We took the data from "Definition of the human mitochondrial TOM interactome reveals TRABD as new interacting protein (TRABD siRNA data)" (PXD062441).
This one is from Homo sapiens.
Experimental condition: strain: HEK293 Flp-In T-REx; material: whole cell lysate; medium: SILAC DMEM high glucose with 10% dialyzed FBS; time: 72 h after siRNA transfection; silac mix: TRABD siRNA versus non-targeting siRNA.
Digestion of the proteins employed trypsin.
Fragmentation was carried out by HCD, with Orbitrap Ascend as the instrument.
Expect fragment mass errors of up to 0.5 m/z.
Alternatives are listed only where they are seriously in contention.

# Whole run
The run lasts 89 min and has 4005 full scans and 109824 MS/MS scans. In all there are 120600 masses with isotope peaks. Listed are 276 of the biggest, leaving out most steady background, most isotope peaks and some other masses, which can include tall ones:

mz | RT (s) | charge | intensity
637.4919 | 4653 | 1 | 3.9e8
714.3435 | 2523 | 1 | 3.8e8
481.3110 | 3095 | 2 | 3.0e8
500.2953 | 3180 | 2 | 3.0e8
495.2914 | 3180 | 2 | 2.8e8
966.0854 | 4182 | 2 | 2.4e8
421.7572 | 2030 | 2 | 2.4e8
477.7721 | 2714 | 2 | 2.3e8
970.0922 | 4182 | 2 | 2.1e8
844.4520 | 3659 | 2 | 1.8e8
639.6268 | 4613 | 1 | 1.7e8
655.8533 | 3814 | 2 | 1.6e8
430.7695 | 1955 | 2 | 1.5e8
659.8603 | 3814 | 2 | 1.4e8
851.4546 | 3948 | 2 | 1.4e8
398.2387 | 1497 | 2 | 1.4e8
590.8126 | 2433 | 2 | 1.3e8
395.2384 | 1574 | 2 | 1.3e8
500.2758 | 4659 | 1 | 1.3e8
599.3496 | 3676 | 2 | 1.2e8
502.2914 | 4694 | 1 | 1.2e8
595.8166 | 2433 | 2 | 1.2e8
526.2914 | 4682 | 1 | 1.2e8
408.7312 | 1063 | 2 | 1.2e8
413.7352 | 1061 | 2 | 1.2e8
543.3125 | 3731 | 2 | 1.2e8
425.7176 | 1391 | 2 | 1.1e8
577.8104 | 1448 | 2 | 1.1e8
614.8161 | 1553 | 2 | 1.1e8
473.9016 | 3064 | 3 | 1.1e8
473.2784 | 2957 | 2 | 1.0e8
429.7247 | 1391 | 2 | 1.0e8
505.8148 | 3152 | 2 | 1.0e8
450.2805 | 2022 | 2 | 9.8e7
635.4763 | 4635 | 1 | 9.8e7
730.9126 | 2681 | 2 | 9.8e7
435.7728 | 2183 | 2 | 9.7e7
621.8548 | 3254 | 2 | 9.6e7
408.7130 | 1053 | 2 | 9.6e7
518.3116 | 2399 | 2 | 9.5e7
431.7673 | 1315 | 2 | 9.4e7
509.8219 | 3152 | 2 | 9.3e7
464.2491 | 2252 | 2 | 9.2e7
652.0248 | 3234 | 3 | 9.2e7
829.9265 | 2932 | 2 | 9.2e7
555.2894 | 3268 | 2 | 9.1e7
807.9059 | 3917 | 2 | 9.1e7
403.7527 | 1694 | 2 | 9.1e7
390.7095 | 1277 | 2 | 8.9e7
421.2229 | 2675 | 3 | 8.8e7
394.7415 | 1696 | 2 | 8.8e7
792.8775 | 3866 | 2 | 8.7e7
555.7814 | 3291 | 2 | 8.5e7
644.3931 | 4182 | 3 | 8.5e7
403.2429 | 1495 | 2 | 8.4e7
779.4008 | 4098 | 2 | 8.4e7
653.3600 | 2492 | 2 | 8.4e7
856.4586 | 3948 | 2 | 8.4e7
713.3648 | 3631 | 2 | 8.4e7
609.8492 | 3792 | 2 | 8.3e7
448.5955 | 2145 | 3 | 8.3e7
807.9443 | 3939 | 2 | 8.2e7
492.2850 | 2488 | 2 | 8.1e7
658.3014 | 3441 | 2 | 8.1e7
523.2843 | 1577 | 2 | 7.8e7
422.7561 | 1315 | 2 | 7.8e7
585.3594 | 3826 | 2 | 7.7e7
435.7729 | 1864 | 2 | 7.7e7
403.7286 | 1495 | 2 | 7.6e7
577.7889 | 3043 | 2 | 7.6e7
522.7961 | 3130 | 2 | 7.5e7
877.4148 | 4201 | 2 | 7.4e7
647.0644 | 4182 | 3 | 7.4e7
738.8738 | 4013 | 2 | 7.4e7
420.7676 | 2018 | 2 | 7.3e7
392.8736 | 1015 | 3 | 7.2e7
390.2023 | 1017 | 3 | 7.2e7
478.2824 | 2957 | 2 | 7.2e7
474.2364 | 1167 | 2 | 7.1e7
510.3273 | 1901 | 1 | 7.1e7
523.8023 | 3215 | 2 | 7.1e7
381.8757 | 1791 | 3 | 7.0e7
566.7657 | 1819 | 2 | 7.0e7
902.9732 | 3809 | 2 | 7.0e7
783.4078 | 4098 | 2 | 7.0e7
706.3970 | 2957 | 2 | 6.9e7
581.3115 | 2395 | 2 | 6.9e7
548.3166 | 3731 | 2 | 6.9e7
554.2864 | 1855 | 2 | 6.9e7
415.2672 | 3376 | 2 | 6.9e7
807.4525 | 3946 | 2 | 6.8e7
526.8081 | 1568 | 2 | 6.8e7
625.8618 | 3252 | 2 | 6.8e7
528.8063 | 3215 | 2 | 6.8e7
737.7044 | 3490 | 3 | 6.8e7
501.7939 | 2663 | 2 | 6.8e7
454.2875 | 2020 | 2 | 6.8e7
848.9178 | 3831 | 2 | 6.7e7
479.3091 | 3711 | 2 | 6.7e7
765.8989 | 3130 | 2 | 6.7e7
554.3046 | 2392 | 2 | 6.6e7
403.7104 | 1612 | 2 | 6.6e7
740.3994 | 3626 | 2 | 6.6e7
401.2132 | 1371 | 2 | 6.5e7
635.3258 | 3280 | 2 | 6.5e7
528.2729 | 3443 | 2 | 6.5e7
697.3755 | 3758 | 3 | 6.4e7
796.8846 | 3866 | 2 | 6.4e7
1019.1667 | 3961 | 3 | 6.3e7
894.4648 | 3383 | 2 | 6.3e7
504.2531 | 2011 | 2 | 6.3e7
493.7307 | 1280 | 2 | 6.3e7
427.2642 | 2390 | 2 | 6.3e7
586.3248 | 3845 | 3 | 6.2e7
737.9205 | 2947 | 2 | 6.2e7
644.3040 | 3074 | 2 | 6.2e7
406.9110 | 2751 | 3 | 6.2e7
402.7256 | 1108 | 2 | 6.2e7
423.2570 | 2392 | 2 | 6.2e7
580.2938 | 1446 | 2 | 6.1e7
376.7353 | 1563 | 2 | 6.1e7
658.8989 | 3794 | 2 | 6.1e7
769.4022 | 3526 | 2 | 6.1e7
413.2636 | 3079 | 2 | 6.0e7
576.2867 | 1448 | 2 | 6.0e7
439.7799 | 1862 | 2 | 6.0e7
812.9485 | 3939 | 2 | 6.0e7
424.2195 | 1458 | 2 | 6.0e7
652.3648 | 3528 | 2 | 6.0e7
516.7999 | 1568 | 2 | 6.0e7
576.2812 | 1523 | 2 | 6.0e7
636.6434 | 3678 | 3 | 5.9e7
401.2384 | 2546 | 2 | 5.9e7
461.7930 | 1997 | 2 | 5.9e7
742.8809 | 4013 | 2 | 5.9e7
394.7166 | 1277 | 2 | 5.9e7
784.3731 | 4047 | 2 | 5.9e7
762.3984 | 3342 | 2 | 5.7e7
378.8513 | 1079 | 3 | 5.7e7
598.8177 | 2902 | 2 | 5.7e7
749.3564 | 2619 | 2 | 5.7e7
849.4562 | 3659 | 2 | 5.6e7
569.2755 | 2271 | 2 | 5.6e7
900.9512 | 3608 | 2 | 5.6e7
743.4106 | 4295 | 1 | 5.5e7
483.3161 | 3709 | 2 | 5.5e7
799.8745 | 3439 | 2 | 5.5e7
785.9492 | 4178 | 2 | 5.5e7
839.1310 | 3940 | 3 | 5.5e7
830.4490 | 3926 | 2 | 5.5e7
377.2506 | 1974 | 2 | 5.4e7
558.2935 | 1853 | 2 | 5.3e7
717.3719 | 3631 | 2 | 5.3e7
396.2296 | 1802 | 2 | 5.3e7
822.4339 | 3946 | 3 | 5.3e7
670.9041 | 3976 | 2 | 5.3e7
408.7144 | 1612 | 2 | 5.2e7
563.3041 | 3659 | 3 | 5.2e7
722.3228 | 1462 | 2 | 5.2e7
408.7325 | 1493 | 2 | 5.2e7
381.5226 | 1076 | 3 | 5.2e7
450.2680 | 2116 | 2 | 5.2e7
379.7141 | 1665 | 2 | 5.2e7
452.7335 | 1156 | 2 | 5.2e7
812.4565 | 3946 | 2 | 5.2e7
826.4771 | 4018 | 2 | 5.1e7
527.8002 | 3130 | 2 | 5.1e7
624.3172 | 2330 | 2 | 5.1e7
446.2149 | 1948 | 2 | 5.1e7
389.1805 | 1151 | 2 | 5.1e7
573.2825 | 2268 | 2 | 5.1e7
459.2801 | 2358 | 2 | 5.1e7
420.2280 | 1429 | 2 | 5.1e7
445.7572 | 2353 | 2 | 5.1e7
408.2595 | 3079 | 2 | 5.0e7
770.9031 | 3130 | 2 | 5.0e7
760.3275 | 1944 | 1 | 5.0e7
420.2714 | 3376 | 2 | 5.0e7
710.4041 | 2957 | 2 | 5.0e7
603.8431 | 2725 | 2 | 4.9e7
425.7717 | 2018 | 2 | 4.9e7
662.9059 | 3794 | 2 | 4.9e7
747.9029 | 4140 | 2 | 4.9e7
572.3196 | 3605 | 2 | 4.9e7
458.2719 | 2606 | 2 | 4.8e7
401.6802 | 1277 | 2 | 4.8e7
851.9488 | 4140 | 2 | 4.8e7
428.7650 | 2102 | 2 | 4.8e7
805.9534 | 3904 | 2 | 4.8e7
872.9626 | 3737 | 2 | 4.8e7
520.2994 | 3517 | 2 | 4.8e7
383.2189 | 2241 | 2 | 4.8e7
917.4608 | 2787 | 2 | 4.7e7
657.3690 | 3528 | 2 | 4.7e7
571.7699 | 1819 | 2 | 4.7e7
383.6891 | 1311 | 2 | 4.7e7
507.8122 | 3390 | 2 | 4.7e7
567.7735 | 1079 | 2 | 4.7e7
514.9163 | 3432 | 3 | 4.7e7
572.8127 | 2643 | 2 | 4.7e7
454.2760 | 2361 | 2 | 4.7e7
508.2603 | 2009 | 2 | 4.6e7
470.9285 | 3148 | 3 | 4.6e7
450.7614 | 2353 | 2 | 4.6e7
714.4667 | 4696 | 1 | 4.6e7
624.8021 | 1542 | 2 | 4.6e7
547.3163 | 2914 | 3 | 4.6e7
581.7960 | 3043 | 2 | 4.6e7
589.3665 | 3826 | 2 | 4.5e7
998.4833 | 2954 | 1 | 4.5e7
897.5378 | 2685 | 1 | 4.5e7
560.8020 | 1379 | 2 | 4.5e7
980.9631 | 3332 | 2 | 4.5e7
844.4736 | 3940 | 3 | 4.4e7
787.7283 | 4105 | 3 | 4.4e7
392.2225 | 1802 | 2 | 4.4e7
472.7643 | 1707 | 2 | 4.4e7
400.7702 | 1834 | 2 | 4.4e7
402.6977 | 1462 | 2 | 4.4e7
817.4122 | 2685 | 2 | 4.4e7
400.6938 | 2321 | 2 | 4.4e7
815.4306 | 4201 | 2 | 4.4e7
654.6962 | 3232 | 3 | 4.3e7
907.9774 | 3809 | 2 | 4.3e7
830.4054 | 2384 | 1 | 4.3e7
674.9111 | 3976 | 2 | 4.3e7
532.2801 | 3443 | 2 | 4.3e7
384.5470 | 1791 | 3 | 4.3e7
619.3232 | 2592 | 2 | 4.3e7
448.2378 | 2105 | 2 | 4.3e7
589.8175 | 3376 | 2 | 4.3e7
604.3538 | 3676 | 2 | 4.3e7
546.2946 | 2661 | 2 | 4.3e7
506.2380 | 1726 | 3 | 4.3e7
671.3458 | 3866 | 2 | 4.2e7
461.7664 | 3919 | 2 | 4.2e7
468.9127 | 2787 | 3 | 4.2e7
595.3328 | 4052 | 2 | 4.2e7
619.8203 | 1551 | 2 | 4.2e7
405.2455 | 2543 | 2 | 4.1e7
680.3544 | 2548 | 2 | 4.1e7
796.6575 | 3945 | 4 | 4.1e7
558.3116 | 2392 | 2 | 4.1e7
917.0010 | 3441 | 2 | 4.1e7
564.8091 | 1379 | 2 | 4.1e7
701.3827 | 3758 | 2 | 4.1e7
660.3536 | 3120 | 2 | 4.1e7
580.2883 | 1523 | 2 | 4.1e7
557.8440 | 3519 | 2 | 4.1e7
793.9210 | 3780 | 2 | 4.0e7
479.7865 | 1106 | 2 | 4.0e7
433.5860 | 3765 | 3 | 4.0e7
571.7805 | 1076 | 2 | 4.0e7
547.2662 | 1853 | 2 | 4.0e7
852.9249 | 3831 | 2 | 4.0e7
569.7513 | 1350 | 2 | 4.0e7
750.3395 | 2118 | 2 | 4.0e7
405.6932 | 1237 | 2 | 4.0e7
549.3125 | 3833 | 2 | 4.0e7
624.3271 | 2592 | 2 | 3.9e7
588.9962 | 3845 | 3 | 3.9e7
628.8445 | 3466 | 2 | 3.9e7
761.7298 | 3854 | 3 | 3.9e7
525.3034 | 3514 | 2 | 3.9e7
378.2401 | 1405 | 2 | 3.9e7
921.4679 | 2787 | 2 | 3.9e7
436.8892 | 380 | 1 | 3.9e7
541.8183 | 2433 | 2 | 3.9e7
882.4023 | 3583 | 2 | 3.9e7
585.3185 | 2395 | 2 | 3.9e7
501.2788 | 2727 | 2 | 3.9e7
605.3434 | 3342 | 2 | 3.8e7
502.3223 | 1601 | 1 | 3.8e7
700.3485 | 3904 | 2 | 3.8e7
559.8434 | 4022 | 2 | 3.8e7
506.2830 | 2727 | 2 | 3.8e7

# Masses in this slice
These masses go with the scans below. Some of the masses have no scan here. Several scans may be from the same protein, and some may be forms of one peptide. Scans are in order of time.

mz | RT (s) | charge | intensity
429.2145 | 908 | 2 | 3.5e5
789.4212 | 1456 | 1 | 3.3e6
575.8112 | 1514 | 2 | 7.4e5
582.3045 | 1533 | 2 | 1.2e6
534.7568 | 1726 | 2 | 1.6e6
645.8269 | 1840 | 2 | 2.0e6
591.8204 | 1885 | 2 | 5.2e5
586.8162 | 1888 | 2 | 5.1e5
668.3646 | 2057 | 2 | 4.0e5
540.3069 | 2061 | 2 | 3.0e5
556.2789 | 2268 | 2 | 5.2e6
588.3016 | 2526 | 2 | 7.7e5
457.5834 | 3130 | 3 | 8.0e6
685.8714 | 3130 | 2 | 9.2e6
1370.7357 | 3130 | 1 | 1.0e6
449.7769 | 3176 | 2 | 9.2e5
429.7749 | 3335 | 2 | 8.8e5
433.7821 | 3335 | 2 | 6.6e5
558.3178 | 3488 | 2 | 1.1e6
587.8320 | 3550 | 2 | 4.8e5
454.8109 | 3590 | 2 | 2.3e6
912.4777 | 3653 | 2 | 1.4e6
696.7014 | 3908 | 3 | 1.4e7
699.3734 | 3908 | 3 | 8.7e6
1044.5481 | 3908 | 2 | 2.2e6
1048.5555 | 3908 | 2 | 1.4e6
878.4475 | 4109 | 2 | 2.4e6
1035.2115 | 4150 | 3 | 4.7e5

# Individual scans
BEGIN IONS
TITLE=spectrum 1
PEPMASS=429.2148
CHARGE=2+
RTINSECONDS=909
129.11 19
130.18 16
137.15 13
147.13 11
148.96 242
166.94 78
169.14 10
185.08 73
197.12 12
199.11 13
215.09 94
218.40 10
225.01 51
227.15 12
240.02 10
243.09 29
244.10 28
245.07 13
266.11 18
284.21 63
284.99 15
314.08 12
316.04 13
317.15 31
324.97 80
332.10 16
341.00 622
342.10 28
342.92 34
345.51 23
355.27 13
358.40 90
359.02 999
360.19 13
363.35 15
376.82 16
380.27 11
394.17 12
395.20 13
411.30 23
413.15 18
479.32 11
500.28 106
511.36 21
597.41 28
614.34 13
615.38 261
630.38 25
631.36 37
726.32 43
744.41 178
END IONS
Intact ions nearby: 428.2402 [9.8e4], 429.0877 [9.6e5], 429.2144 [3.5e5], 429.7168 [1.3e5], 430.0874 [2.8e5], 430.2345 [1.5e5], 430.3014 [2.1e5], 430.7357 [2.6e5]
Labelled peaks:
- y1 +R[+10.0083], 185.08
- y2 +V, 284.21
- y4 +SE, 500.28
- y5 +D, 615.38
- y6 +E, 744.41
- b2 +LE, 243.09
- b3 +D, 358.40
- y5-H2O, 597.41
- y6-H2O, 726.32
- b2-H2O, 225.01
- a2, 215.09
Call: LEDSEVR[+10.0083]
Chance of being right: 0.99

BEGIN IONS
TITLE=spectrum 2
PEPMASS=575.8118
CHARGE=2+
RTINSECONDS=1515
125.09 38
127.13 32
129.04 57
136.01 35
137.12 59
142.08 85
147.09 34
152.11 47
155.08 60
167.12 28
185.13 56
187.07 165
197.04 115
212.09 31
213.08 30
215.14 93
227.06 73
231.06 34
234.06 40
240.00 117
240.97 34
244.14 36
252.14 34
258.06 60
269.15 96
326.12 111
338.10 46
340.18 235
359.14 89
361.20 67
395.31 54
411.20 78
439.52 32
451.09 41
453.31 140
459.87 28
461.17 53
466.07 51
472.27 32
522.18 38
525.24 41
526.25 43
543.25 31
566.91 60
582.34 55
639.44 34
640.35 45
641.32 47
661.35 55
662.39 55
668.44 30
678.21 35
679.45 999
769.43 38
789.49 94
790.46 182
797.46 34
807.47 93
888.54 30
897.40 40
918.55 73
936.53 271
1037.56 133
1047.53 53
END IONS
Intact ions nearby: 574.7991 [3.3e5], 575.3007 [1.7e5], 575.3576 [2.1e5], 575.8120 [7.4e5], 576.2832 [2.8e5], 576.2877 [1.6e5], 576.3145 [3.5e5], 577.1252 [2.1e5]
Labelled peaks:
- y1 +K[+8.0142], 155.08
- y2 +N, 269.15
- y3 +A, 340.18
- y4 +L, 453.31
- y5 +E, 582.34
- y6 +P, 679.45
- y7 +Q, 807.47
- y8 +E, 936.53
- y9 +T, 1037.56
- b2 +LT, 215.14
- b4 +EQ, 472.27
- y1-H2O, 137.12
- y2-NH3, 252.14
- y6-H2O, 661.35
- y6-NH3, 662.39
- y7-H2O, 789.49
- y7-NH3, 790.46
- y8-H2O, 918.55
- b2-H2O, 197.04
- b3-H2O, 326.12
- a2, 187.07
- precursor-H2O++, 566.91
Call: LTEQPELANK[+8.0142]
Chance of being right: 0.99

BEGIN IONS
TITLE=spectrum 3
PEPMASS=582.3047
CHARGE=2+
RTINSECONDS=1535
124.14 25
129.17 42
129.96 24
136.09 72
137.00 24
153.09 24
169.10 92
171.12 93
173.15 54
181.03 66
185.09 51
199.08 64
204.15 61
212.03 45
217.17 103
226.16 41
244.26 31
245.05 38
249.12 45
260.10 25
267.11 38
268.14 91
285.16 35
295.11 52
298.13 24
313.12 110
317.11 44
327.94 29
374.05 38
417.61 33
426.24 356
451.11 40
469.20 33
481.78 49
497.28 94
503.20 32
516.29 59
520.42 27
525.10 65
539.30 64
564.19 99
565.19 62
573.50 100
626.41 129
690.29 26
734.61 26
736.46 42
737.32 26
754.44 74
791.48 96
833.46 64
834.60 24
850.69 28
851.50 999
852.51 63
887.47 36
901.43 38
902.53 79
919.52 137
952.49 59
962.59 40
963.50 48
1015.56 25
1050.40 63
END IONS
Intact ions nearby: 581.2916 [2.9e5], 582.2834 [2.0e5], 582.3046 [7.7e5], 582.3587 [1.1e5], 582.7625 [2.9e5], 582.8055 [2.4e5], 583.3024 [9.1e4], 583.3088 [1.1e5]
Labelled peaks:
- y1 +R[+10.0083], 185.09
- y3 +IQ, 426.24
- y4 +A, 497.28
- y5 +E, 626.41
- y6 +Q, 754.44
- y7 +P, 851.50
- y8 +T, 952.49
- b3 +GGP, 212.03
- y6-H2O, 736.46
- a4, 285.16
- b4 or y2, 313.12
- precursor-H2O++, 573.50
- y7 isotope, 852.51
Call: GGPTPQEAIQR[+10.0083]
Chance of being right: 0.99

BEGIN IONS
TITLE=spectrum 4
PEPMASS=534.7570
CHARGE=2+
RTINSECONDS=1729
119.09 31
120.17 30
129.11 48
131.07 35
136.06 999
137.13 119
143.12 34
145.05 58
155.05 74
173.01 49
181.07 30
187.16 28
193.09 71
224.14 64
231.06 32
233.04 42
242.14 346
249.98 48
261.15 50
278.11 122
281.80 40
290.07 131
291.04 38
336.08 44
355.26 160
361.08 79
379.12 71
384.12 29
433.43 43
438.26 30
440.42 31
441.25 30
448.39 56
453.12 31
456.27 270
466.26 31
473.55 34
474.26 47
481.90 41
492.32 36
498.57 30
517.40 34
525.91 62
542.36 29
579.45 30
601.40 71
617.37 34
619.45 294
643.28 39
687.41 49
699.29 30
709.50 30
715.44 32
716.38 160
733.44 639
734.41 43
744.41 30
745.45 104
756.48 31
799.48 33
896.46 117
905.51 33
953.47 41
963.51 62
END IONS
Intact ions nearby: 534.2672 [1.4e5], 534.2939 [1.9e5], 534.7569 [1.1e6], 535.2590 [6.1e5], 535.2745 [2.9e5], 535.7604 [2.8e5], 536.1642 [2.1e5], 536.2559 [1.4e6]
Labelled peaks:
- y2 +SK[+8.0142], 242.14
- y3 +L, 355.26
- y4 +T, 456.27
- y5 +Y, 619.45
- y6 +N, 733.44
- y7 +Y, 896.46
- y8 +G, 953.47
- b2 +DG, 173.01
- b3 +Y, 336.08
- y2-H2O, 224.14
- y4-H2O, 438.26
- y5-H2O, 601.40
- y6-H2O, 715.44
- y6-NH3, 716.38
- a2, 145.05
- imm Y, 136.06
- y6 isotope, 734.41
Call: DGYNYTLSK[+8.0142]
Chance of being right: 0.99

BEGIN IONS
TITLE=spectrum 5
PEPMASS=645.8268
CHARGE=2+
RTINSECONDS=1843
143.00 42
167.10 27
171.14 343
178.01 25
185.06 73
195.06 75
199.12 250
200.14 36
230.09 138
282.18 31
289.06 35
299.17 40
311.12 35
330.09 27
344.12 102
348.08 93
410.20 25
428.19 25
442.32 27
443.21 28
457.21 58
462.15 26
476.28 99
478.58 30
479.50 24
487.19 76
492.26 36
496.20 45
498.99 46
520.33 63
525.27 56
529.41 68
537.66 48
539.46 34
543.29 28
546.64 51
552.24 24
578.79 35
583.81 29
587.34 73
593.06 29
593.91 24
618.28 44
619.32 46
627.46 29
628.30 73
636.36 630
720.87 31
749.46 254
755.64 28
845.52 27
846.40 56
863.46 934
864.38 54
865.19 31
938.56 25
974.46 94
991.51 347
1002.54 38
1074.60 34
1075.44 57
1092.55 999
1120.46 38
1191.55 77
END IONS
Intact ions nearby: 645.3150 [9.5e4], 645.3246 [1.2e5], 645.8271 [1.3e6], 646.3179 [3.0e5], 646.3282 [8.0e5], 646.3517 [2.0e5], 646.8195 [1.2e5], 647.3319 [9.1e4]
Labelled peaks:
- y1 +R[+10.0083], 185.06
- y2 +Y, 348.08
- y3 +Q, 476.28
- y4 +C[+57.0215], 636.36
- y5 +I, 749.46
- y6 +N, 863.46
- y7 +Q, 991.51
- y8 +T, 1092.55
- y9 +V, 1191.55
- b2 +VV, 199.12
- b4 +TQ, 428.19
- y1-H2O, 167.10
- y4-H2O, 618.28
- y4-NH3, 619.32
- y6-NH3, 846.40
- y7-NH3, 974.46
- y8-H2O, 1074.60
- y8-NH3, 1075.44
- b3-H2O, 282.18
- b4-H2O, 410.20
- b5-NH3, 525.27
- a2, 171.14
- a6, 627.46
- y6 isotope, 864.38
Call: VVTQNIC[+57.0215]QYR[+10.0083]
Chance of being right: 0.99

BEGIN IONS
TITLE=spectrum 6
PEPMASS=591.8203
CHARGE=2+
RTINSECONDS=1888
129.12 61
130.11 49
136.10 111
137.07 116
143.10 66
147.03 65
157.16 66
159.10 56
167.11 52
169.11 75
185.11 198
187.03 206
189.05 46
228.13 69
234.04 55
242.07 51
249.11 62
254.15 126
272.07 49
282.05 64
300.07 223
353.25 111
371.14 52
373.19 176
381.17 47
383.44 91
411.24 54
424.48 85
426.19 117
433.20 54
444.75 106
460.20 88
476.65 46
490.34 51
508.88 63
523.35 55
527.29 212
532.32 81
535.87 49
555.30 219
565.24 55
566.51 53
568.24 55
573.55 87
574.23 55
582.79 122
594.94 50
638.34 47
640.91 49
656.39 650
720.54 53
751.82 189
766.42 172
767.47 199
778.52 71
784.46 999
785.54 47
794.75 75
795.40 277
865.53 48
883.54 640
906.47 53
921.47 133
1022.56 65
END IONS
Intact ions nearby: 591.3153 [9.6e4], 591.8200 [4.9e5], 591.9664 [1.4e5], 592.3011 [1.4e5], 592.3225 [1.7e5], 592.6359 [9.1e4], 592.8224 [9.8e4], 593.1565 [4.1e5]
Labelled peaks:
- y1 +R[+10.0083], 185.11
- y3 +QI, 426.19
- y4 +E, 555.30
- y5 +T, 656.39
- y6 +Q, 784.46
- y7 +V, 883.54
- b2 +EG, 187.03
- b3 +I, 300.07
- b5 +VQ, 527.29
- y1-H2O, 167.11
- y5-H2O, 638.34
- y6-H2O, 766.42
- y6-NH3, 767.47
- y7-H2O, 865.53
- b2-H2O, 169.11
- b3-H2O, 282.05
- b4-H2O, 381.17
- a2, 159.10
- a3, 272.07
- a4, 371.14
- precursor-H2O++, 582.79
- y6 isotope, 785.54
Call: EGIVQTEQIR[+10.0083]
Chance of being right: 0.99

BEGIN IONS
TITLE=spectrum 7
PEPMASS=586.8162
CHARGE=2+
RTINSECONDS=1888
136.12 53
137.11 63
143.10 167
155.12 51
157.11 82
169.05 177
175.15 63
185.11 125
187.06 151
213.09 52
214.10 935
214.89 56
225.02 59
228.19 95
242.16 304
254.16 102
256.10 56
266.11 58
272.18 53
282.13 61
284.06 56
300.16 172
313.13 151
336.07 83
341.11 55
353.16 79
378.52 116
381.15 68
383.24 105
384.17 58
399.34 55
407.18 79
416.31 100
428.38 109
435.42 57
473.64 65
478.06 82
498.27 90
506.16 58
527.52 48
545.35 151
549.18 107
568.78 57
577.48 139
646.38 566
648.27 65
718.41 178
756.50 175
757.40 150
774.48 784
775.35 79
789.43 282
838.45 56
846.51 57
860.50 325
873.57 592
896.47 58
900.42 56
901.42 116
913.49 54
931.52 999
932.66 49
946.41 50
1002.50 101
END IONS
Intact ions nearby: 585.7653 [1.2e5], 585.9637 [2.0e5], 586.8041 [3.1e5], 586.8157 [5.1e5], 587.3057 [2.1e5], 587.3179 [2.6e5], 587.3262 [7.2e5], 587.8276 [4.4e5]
Compared with scan 6, the neutral mass is about 10.01 Da lighter. Recurring here: that scan's b2 and b3. Shifted by that mass: scan 6's y1 to 175.15, y3 to 416.31, y4 to 545.35, y5 to 646.38, y6 to 774.48.
Labelled peaks:
- y1 +R, 175.15
- y3 +QI, 416.31
- y4 +E, 545.35
- y5 +T, 646.38
- y6 +Q, 774.48
- y7 +V, 873.57
- b2 +EG, 187.06
- b3 +I, 300.16
- y1-H2O, 157.11
- y6-H2O, 756.50
- y7-H2O++, 428.38
- b2-H2O, 169.05
- b3-H2O, 282.13
- b4-H2O, 381.15
- a3, 272.18
- y6 isotope, 775.35
Call: EGIVQTEQIR
Chance of being right: 0.99

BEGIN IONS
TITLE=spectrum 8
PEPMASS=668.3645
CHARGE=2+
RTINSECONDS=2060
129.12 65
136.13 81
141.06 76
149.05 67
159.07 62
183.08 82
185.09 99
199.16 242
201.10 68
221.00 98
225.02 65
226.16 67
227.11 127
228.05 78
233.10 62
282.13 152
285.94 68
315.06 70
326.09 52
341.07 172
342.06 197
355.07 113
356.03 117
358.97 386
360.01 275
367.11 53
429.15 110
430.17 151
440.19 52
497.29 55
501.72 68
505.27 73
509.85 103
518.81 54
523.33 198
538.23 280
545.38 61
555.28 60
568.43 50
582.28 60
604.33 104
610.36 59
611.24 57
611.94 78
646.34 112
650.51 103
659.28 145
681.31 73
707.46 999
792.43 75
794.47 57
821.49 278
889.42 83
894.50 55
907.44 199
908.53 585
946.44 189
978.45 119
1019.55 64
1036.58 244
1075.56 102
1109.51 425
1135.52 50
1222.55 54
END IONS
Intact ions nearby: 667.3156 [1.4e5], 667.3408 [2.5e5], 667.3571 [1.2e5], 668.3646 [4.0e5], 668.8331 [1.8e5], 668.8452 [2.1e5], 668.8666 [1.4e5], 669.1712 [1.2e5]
Labelled peaks:
- y1 +R[+10.0083], 185.09
- y4 +PQL, 523.33
- y5 +S, 610.36
- y6 +P, 707.46
- y7 +N, 821.49
- y8 +S, 908.53
- y9 +Q, 1036.58
- y9++, 518.81
- y10 +V, 1135.52
- y10++, 568.43
- y11 +S, 1222.55
- y11++, 611.94
- b2 +LS, 201.10
- y4-H2O, 505.27
- y9-NH3, 1019.55
- y9-H2O++, 509.85
- b2-H2O, 183.08
- b3-H2O, 282.13
- b5-H2O, 497.29
- precursor-H2O++, 659.28
Call: LSVQSNPSPQLR[+10.0083]
Chance of being right: 0.99

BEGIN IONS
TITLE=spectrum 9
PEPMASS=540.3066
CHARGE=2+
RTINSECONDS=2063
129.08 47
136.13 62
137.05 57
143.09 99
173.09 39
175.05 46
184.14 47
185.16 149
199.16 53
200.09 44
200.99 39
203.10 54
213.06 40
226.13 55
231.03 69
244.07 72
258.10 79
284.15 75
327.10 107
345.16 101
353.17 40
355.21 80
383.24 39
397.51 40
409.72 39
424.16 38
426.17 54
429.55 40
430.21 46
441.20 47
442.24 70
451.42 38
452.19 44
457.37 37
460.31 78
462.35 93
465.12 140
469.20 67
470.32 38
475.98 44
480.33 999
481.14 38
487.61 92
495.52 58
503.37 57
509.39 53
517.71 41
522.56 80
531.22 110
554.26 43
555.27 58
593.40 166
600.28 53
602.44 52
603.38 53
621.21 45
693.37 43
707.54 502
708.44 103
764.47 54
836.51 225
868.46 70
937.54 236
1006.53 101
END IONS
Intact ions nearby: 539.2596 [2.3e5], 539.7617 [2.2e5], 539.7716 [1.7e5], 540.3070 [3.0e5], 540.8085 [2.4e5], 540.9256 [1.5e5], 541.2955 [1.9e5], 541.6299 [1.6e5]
Labelled peaks:
- y1 +R[+10.0083], 185.16
- y2 +V, 284.15
- y3 +V, 383.24
- y4 +P, 480.33
- y5 +I, 593.40
- y6 +N, 707.54
- y7 +E, 836.51
- y8 +T, 937.54
- b2 +AA, 143.09
- b3 +T, 244.07
- b6 +ENI, 600.28
- y4-H2O, 462.35
- b3-H2O, 226.13
- b4-H2O, 355.21
- b5-H2O, 469.20
- a4, 345.16
- precursor-H2O++, 531.22
- y4 isotope, 481.14
- y6 isotope, 708.44
Call: AATENIPVVR[+10.0083]
Chance of being right: 0.99

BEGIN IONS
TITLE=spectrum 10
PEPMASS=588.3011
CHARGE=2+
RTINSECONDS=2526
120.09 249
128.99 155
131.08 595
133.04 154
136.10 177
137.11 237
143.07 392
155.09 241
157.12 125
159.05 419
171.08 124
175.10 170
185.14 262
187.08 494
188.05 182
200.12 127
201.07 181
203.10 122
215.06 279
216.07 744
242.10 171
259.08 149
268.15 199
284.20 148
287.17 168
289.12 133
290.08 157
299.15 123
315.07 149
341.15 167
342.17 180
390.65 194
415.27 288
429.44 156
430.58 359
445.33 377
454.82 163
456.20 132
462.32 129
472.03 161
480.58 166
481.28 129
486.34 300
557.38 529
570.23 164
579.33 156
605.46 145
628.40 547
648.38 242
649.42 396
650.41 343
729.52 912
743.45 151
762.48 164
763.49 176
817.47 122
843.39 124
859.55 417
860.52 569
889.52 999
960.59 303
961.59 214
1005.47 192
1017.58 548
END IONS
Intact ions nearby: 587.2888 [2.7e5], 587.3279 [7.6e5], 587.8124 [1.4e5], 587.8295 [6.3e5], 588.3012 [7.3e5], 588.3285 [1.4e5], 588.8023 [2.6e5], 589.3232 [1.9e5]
Labelled peaks:
- y1 +K[+8.0142], 155.09
- y2 +L, 268.15
- y3 +F, 415.27
- y4 +A, 486.34
- y5 +A, 557.38
- y6 +A, 628.40
- y7 +T, 729.52
- y8 +C[+57.0215], 889.52
- y8++, 445.33
- y9 +A, 960.59
- y10 +G, 1017.58
- b2 +SA, 159.05
- b3 +G, 216.07
- b4 +A, 287.17
- y1-H2O, 137.11
- a2, 131.08
- a4, 259.08
- precursor-H2O++, 579.33
- imm F, 120.09
- y9 isotope, 961.59
Call: SAGAC[+57.0215]TAAAFLK[+8.0142]
Chance of being right: 0.99

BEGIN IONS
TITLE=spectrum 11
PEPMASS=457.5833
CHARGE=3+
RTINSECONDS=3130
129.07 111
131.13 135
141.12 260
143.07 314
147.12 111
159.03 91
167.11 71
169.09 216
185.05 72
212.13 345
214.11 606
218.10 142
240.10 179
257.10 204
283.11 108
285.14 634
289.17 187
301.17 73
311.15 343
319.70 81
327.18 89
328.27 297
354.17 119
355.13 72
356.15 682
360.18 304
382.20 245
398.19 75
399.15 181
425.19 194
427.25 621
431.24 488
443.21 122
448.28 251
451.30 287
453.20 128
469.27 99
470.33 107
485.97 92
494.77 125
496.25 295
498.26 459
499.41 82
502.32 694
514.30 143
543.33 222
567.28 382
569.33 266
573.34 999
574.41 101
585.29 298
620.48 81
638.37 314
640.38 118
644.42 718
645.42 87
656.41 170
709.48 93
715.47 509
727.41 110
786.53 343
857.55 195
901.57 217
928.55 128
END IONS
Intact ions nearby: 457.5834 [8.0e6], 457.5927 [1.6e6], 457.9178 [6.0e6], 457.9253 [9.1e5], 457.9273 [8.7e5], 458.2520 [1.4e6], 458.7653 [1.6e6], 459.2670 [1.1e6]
Labelled peaks:
- y1 +R[+10.0083], 185.05
- y5, 573.34
- y6 +A, 644.42
- y7 +A, 715.47
- y9 +VS, 901.57
- y9++, 451.30
- b4, 470.33
- b5 +V, 569.33
- b5++, 285.14
- b6 +S, 656.41
- b7 +A, 727.41
- y1-H2O, 167.11
- y3-NH3, 398.19
- y4-NH3, 469.27
- b3-NH3, 354.17
- b7-H2O, 709.48
- y6 isotope, 645.42
Call: K[+8.0142]SFVVSAASATER[+10.0083]
Chance of being right: 0.99

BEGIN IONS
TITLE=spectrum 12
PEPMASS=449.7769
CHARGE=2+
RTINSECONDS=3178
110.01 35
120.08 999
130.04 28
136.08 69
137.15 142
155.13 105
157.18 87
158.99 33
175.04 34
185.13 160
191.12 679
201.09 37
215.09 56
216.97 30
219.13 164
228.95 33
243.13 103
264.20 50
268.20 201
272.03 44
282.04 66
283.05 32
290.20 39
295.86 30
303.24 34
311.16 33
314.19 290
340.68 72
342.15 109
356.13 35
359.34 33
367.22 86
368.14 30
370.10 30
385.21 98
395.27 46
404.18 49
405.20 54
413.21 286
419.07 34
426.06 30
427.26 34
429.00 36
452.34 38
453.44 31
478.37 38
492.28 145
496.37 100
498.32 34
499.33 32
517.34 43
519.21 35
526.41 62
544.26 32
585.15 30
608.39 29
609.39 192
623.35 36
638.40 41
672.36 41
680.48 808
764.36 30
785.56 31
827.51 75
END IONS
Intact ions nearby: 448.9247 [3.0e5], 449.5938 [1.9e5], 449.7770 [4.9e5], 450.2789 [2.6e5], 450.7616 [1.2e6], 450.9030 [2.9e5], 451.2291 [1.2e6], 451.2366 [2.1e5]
Labelled peaks:
- y1 +K[+8.0142], 155.13
- y2 +I, 268.20
- y3 +V, 367.22
- y4 +E, 496.37
- y5 +L, 609.39
- y6 +A, 680.48
- y7 +F, 827.51
- b2 +AF, 219.13
- b3 +A, 290.20
- y1-H2O, 137.15
- y4-H2O, 478.37
- b2-H2O, 201.09
- b4-H2O, 385.21
- a2, 191.12
- imm F, 120.08
- y3 isotope, 368.14
Call: AFALEVIK[+8.0142]
Chance of being right: 0.99

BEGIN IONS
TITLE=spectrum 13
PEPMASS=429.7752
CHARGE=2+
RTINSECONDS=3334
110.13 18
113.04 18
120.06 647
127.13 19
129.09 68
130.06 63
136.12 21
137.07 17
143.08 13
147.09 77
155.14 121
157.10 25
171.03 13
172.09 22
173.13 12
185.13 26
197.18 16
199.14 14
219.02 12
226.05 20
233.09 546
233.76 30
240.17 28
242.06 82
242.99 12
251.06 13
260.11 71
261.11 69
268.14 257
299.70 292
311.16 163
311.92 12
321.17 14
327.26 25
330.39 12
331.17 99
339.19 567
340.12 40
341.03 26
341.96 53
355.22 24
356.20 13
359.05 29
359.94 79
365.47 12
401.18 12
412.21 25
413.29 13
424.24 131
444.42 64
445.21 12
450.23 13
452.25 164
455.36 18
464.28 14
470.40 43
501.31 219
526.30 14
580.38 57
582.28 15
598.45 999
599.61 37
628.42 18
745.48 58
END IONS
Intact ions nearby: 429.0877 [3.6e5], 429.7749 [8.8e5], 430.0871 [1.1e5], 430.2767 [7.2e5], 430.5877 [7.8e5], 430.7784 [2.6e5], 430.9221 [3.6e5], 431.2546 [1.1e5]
Labelled peaks:
- y1 +K, 147.09
- y2 +I, 260.11
- y3 +A, 331.17
- y4 +L, 444.42
- y5 +G, 501.31
- y6 +P, 598.45
- y6++, 299.70
- y7 +F, 745.48
- b2 +LF, 261.11
- y1-H2O, 129.09
- y2-H2O, 242.06
- y6-H2O, 580.38
- a2, 233.09
- imm F, 120.06
- y6 isotope, 599.61
Call: LFPGLAIK
Chance of being right: 0.99

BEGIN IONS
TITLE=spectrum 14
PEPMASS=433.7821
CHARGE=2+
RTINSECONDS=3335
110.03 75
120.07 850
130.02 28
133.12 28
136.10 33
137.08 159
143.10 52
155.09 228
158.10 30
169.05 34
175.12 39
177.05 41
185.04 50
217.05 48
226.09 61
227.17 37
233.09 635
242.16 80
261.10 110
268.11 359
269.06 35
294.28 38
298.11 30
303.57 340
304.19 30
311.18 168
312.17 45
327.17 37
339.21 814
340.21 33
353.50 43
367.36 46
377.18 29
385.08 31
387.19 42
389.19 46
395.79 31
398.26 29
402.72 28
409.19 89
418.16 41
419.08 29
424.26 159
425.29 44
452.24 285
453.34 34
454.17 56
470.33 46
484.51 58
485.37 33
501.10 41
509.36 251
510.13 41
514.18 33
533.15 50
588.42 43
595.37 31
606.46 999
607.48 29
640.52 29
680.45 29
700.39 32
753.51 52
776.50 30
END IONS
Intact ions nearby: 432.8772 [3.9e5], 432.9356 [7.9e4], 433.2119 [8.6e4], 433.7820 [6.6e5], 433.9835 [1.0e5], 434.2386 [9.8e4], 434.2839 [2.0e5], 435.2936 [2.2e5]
Against scan 13, the neutral mass is about 8.01 Da heavier. Shared peaks include scan 13's b2. Shifted by that mass: that scan's y1 to 155.09, y2 to 268.11, y3 to 339.21, y4 to 452.24, y5 to 509.36.
Labelled peaks:
- y1 +K[+8.0142], 155.09
- y2 +I, 268.11
- y3 +A, 339.21
- y4 +L, 452.24
- y5 +G, 509.36
- y6 +P, 606.46
- y6++, 303.57
- y7 +F, 753.51
- b2 +LF, 261.10
- y1-H2O, 137.08
- a2, 233.09
- imm F, 120.07
- y4 isotope, 453.34
- y6 isotope, 607.48
Call: LFPGLAIK[+8.0142]
Chance of being right: 0.99

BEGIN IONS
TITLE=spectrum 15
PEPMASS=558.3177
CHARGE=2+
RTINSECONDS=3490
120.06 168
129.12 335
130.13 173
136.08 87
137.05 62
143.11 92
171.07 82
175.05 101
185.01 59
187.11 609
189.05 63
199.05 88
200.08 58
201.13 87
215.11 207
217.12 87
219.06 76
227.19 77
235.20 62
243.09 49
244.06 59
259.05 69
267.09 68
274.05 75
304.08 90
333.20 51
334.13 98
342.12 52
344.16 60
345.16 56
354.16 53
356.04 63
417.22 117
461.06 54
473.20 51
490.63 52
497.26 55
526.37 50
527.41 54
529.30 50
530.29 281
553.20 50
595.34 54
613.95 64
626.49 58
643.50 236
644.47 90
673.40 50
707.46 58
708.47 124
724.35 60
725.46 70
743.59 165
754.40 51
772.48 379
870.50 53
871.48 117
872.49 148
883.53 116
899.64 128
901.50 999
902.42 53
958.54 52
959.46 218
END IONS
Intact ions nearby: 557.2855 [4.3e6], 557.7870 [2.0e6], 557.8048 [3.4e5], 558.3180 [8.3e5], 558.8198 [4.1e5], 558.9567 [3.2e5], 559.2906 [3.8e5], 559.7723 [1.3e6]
Labelled peaks:
- y1 +R, 175.05
- y2 +E, 304.08
- y3 +L, 417.22
- y4 +L, 530.29
- y5 +I, 643.50
- y6 +E, 772.48
- y7 +E, 901.50
- b2 +TL, 215.11
- b3 +E, 344.16
- b4 +E, 473.20
- y6-H2O, 754.40
- y7-H2O, 883.53
- a2, 187.11
- y5 isotope, 644.47
- y7 isotope, 902.42
Call: TLEEILLER
Chance of being right: 0.99

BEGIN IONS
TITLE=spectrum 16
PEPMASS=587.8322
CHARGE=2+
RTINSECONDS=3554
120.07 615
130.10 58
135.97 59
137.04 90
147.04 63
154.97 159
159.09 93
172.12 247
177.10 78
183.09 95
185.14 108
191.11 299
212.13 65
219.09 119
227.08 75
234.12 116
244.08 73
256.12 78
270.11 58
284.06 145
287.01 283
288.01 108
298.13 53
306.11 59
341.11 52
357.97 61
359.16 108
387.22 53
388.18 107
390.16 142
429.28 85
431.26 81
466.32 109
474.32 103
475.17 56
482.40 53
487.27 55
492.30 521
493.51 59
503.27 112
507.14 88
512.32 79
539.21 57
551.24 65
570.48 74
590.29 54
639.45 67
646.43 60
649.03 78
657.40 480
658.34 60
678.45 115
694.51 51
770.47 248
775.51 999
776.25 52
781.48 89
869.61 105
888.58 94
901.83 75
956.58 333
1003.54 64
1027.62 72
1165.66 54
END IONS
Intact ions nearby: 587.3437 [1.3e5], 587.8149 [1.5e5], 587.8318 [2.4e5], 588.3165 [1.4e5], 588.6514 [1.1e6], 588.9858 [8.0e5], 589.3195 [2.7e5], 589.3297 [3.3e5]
Labelled peaks:
- y3 +YLK[+8.0142], 431.26
- y5 +PE, 657.40
- y6 +L, 770.47
- y7 +V, 869.61
- y8 +S, 956.58
- y9 +A, 1027.62
- b2 +FA, 219.09
- b3 +S, 306.11
- y1-H2O, 137.04
- y5-H2O, 639.45
- b4-H2O, 387.22
- b4-NH3, 388.18
- b9-NH3, 1003.54
- a2, 191.11
- imm Y, 135.97
- y5 isotope, 658.34
Call: FASVLPEYLK[+8.0142]
Chance of being right: 0.99

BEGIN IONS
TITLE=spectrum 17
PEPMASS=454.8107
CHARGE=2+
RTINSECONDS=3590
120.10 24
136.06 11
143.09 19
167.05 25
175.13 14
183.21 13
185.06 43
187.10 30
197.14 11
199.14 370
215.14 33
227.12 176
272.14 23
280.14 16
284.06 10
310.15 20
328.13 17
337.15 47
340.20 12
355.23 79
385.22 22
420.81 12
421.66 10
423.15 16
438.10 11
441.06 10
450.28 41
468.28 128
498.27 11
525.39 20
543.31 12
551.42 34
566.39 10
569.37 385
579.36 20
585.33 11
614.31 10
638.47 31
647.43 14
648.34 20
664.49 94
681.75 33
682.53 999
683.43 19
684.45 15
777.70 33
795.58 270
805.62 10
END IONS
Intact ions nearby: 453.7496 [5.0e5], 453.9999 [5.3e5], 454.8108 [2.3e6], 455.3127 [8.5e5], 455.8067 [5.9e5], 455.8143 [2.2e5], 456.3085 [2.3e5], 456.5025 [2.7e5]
Labelled peaks:
- y1 +R[+10.0083], 185.06
- y3 +GI, 355.23
- y4 +L, 468.28
- y5 +T, 569.37
- y6 +L, 682.53
- y7 +L, 795.58
- b2 +IL, 227.12
- y1-H2O, 167.05
- y3-H2O, 337.15
- y4-H2O, 450.28
- y5-H2O, 551.42
- y6-H2O, 664.49
- y7-H2O, 777.70
- a2, 199.14
- y6 isotope, 683.43
Call: ILLTLGIR[+10.0083]
Chance of being right: 0.99

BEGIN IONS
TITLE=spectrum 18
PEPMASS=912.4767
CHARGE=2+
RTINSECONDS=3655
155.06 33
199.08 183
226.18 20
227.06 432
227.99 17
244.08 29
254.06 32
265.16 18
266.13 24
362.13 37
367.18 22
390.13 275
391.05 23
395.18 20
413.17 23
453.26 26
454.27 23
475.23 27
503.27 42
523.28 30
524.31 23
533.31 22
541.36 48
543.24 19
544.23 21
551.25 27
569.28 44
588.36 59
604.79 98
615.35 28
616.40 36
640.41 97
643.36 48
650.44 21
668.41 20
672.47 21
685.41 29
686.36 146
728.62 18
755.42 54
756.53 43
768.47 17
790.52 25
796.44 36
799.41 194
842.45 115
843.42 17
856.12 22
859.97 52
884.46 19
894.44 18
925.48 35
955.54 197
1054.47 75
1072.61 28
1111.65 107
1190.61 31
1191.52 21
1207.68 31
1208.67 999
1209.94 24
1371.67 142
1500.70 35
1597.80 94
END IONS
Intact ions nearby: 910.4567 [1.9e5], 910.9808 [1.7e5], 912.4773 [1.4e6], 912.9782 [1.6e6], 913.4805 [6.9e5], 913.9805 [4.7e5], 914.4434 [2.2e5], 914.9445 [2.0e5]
Labelled peaks:
- y1 +K[+8.0142], 155.06
- y3 +EE, 413.17
- y4 +Q, 541.36
- y5 +V, 640.41
- y6 +D, 755.42
- y7 +S, 842.45
- y8 +L, 955.54
- y9 +V, 1054.47
- y10 +G, 1111.65
- y11 +P, 1208.67
- y11++, 604.79
- y12 +Y, 1371.67
- y12++, 686.36
- y13 +E, 1500.70
- y14 +P, 1597.80
- y14++, 799.41
- y15++ +L, 856.12
- b2 +LL, 227.06
- b4 +PE, 453.26
- b5 +Y, 616.40
- y2-H2O, 266.13
- y4-H2O, 523.28
- y11-H2O, 1190.61
- y14-H2O++, 790.52
- a2, 199.08
- a5, 588.36
- a6, 685.41
- y7 isotope, 843.42
- y11-H2O isotope, 1191.52
Call: LLPEYPGVLSDVQEEK[+8.0142]
Chance of being right: 0.99

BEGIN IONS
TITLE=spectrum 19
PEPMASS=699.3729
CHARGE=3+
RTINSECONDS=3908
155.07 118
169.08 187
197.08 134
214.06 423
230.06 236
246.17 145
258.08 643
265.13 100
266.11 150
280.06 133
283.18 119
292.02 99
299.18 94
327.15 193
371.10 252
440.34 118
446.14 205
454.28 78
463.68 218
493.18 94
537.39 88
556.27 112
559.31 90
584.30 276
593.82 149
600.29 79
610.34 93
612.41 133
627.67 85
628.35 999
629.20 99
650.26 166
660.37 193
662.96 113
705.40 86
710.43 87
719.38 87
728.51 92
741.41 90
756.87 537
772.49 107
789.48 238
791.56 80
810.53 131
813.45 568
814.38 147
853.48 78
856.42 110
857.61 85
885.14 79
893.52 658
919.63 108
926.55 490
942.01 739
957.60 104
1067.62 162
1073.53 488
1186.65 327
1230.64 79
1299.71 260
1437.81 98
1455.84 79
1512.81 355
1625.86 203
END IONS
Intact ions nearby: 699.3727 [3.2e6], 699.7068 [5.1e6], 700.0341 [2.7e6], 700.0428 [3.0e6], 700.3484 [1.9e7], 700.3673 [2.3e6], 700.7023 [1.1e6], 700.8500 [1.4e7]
Labelled peaks:
- y1 +K[+8.0142], 155.07
- y2 +Q, 283.18
- y3 +Y, 446.14
- y4 +L, 559.31
- y5 +T, 660.37
- y6 +E, 789.48
- y7 +H, 926.55
- y7++, 463.68
- y8 +F, 1073.53
- y8++, 537.39
- y9 +L, 1186.65
- y9++, 593.82
- y10 +I, 1299.71
- y10++, 650.26
- y12 +GV, 1455.84
- y12++, 728.51
- y13 +G, 1512.81
- y13++, 756.87
- y14 +I, 1625.86
- y14++, 813.45
- y15++ +C[+57.0215], 893.52
- y16++ +P, 942.01
- y16+++, 628.35
- b2 +VN, 214.06
- b5 +PC[+57.0215]I, 584.30
- y2-H2O, 265.13
- y2-NH3, 266.11
- y12-H2O, 1437.81
- b2-NH3, 197.08
- b4-NH3, 454.28
- a5, 556.27
Call: VNPC[+57.0215]IGGVILFHETLYQK[+8.0142]
Chance of being right: 0.99

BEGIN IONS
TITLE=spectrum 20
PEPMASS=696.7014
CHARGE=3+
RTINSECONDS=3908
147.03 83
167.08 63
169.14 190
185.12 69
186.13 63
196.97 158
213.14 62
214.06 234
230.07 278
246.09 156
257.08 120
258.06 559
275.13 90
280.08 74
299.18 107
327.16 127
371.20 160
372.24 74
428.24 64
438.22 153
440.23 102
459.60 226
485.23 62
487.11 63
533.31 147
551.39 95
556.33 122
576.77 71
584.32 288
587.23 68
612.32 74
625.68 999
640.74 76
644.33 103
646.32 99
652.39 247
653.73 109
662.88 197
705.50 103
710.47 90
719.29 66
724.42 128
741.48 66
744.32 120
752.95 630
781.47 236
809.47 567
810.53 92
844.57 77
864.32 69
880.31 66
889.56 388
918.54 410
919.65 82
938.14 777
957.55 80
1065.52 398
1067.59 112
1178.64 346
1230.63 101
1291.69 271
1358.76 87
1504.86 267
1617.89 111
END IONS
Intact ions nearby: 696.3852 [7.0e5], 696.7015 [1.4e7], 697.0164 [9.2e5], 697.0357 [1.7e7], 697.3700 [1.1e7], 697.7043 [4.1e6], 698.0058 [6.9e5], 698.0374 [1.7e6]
Relative to scan 19, the neutral mass is about 8.01 Da lighter. The peaks in common include scan 19's b2 and b5. Shifted by that mass: scan 19's y1 to 147.03, y2 to 275.13, y3 to 438.22, y4 to 551.39, y5 to 652.39.
Labelled peaks:
- y1 +K, 147.03
- y2 +Q, 275.13
- y3 +Y, 438.22
- y4 +L, 551.39
- y5 +T, 652.39
- y5++, 327.16
- y6 +E, 781.47
- y7 +H, 918.54
- y8 +F, 1065.52
- y9 +L, 1178.64
- y10 +I, 1291.69
- y10++, 646.32
- y12++ +GV, 724.42
- y13 +G, 1504.86
- y13++, 752.95
- y14 +I, 1617.89
- y14++, 809.47
- y15++ +C[+57.0215], 889.56
- y16++ +P, 938.14
- y16+++, 625.68
- b2 +VN, 214.06
- b5 +PC[+57.0215]I, 584.32
- b13++, 719.29
- y2-H2O, 257.08
- b11-H2O++, 576.77
- a5, 556.33
- y4-H2O or y8++, 533.31
- y7 isotope, 919.65
Call: VNPC[+57.0215]IGGVILFHETLYQK
Chance of being right: 0.99

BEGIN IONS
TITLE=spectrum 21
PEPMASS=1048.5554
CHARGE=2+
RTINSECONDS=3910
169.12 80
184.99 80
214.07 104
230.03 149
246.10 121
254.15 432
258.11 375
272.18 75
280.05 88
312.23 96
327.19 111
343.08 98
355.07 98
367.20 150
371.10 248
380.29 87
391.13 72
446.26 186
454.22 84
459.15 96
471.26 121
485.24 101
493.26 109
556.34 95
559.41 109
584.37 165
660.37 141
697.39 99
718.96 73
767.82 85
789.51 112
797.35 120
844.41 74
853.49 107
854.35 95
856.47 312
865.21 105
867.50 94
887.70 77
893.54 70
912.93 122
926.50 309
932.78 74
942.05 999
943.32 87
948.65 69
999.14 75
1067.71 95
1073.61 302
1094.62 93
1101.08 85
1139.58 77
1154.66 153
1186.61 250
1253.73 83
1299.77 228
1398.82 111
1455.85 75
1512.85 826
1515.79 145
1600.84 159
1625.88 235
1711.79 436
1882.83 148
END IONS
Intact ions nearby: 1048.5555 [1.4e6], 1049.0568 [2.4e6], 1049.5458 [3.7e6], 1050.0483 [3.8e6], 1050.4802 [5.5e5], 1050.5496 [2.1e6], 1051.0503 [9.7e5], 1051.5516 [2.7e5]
The same neutral mass as scan 19, in a different charge state and at about the same time. Shared peaks include that scan's y7, y8, y9, y10, y12, y13, y14 and y16++.
Labelled peaks:
- y3 +YQK[+8.0142], 446.26
- y4 +L, 559.41
- y5 +T, 660.37
- y6 +E, 789.51
- y7 +H, 926.50
- y8 +F, 1073.61
- y9 +L, 1186.61
- y10 +I, 1299.77
- y11 +V, 1398.82
- y12 +G, 1455.85
- y13 +G, 1512.85
- y14 +I, 1625.88
- y16++ +PC[+57.0215], 942.05
- y17++ +N, 999.14
- b2 +VN, 214.07
- b4 +PC[+57.0215], 471.26
- b5 +I, 584.37
- b8 +GGV, 797.35
- b13++, 718.96
- b4-NH3, 454.22
- a5, 556.34
Call: VNPC[+57.0215]IGGVILFHETLYQK[+8.0142]
Chance of being right: 0.99

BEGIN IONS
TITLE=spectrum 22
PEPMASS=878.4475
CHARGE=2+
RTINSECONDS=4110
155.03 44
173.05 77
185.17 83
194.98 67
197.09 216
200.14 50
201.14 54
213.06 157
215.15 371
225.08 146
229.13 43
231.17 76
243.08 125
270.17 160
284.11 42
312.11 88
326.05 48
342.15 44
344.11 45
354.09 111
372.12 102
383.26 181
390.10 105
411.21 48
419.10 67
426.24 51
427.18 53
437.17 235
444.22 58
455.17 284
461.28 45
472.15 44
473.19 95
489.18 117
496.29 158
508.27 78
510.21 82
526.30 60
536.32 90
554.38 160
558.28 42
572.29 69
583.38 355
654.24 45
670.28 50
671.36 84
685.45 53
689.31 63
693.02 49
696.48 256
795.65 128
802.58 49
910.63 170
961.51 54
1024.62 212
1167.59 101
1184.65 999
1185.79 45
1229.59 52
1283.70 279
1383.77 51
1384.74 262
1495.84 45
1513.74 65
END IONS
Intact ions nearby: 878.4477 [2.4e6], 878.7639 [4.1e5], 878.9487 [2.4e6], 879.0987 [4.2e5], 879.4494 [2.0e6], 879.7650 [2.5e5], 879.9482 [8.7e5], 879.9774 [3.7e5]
Labelled peaks:
- y1 +K[+8.0142], 155.03
- y2 +D, 270.17
- y3 +L, 383.26
- y4 +L, 496.29
- y5 +S, 583.38
- y6 +L, 696.48
- y7 +V, 795.65
- y8 +D, 910.63
- y9 +N, 1024.62
- y10 +C[+57.0215], 1184.65
- y11 +V, 1283.70
- y12 +T, 1384.74
- y12++, 693.02
- y13 +E, 1513.74
- b2 +EL, 243.08
- b3 +E, 372.12
- b4 +T, 473.19
- b5 +V, 572.29
- b8 +C[+57.0215]ND, 961.51
- y10-NH3, 1167.59
- y13-H2O, 1495.84
- b2-H2O, 225.08
- b3-H2O, 354.09
- b4-H2O, 455.17
- b5-H2O, 554.38
- a2, 215.15
- a3, 344.11
- y10 isotope, 1185.79
Call: ELETVC[+57.0215]NDVLSLLDK[+8.0142]
Chance of being right: 0.99

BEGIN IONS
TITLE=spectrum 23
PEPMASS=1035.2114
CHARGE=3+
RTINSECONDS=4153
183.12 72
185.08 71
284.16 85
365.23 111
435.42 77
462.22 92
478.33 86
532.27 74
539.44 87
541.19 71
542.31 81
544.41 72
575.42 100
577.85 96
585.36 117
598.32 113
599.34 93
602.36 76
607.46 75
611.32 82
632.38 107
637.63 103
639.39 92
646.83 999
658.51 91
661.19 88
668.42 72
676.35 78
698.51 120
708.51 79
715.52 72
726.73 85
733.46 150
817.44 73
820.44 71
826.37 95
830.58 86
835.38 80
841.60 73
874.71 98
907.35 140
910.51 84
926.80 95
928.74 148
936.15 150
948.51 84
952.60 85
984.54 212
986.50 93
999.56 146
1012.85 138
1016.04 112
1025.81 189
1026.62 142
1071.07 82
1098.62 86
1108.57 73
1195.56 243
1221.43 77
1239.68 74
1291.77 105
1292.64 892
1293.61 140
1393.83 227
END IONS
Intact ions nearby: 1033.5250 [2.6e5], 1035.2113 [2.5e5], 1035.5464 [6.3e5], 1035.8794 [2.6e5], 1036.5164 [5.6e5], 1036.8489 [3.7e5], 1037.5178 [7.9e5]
Labelled peaks:
- y1 +R[+10.0083], 185.08
- y5, 585.36
- y6 +L, 698.51
- y8 +TE, 928.74
- y9 +A, 999.56
- y10 +V, 1098.62
- y11 +P, 1195.56
- y11++, 598.32
- y12 +P, 1292.64
- y12++, 646.83
- y13 +T, 1393.83
- y18++, 936.15
- y19++ +P, 984.54
- y8-H2O, 910.51
- b9-H2O, 835.38
- b10-H2O, 948.51
- a12, 1108.57
- y12 isotope, 1293.61
Call: NFSGTASTSLLGPPPGLLTPPVATELSQNAR[+10.0083]
Chance of being right: 0.90

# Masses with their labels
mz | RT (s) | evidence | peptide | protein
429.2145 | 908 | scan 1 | LEDSEVR[+10.0083] | CCAR2
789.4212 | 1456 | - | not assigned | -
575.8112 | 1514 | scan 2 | LTEQPELANK[+8.0142] | DHFR
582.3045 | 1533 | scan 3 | GGPTPQEAIQR[+10.0083] | CHMP4B
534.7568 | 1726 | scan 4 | DGYNYTLSK[+8.0142] | S100A11
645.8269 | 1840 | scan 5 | VVTQNIC[+57.0215]QYR[+10.0083] | CCAR2
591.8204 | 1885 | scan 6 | EGIVQTEQIR[+10.0083] | CDC73
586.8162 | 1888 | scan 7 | EGIVQTEQIR | CDC73
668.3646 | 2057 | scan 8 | LSVQSNPSPQLR[+10.0083] | ZC3H11A (or a close relative)
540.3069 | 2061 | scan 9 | AATENIPVVR[+10.0083] | CDC73
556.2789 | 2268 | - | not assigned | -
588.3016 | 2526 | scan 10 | SAGAC[+57.0215]TAAAFLK[+8.0142] | LAP3
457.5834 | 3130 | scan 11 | K[+8.0142]SFVVSAASATER[+10.0083] | PLEKHF1
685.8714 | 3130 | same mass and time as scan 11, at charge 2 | K[+8.0142]SFVVSAASATER[+10.0083] | PLEKHF1
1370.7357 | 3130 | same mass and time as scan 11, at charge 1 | K[+8.0142]SFVVSAASATER[+10.0083] | PLEKHF1
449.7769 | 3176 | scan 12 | AFALEVIK[+8.0142] | PPA2
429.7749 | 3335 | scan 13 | LFPGLAIK | KIF2C
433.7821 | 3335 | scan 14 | LFPGLAIK[+8.0142] | KIF2C
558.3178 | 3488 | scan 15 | TLEEILLER | ZC3H11A
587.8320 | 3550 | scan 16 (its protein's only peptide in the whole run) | FASVLPEYLK[+8.0142] | NCAPG2 (rests on one peptide)
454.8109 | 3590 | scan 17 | ILLTLGIR[+10.0083] | CCAR2
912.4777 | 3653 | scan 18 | LLPEYPGVLSDVQEEK[+8.0142] | DHFR
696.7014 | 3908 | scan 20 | VNPC[+57.0215]IGGVILFHETLYQK | ALDOA
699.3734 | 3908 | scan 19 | VNPC[+57.0215]IGGVILFHETLYQK[+8.0142] | ALDOA
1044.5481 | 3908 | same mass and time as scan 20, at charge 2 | VNPC[+57.0215]IGGVILFHETLYQK | ALDOA
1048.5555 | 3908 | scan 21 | VNPC[+57.0215]IGGVILFHETLYQK[+8.0142] | ALDOA
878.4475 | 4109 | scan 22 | ELETVC[+57.0215]NDVLSLLDK[+8.0142] | YWHAH
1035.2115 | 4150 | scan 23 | NFSGTASTSLLGPPPGLLTPPVATELSQNAR[+10.0083] | CCAR2

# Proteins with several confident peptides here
- Scans 1, 5, 17 and 23: 4 peptides of Cell cycle and apoptosis regulator protein 2 (CCAR2, Q8N163). These scans cover residues 17-47, 668-674, 728-735 and 748-757 of its 923 residues.
- Scans 2 and 18: 2 peptides of Dihydrofolate reductase (DHFR, P00374). These scans cover residues 100-109 and 159-174 of its 187 residues.
- Scans 6, 7 and 9: 2 peptides of Parafibromin (CDC73, Q6P1J9). These scans cover residues 78-87 and 162-171 of its 531 residues.
- Scans 8 and 15: 2 peptides of Zinc finger CCCH domain-containing protein 11A (ZC3H11A, O75152). These scans cover residues 125-136 and 360-368 of its 810 residues. 1 of the peptides could also come from a close relative.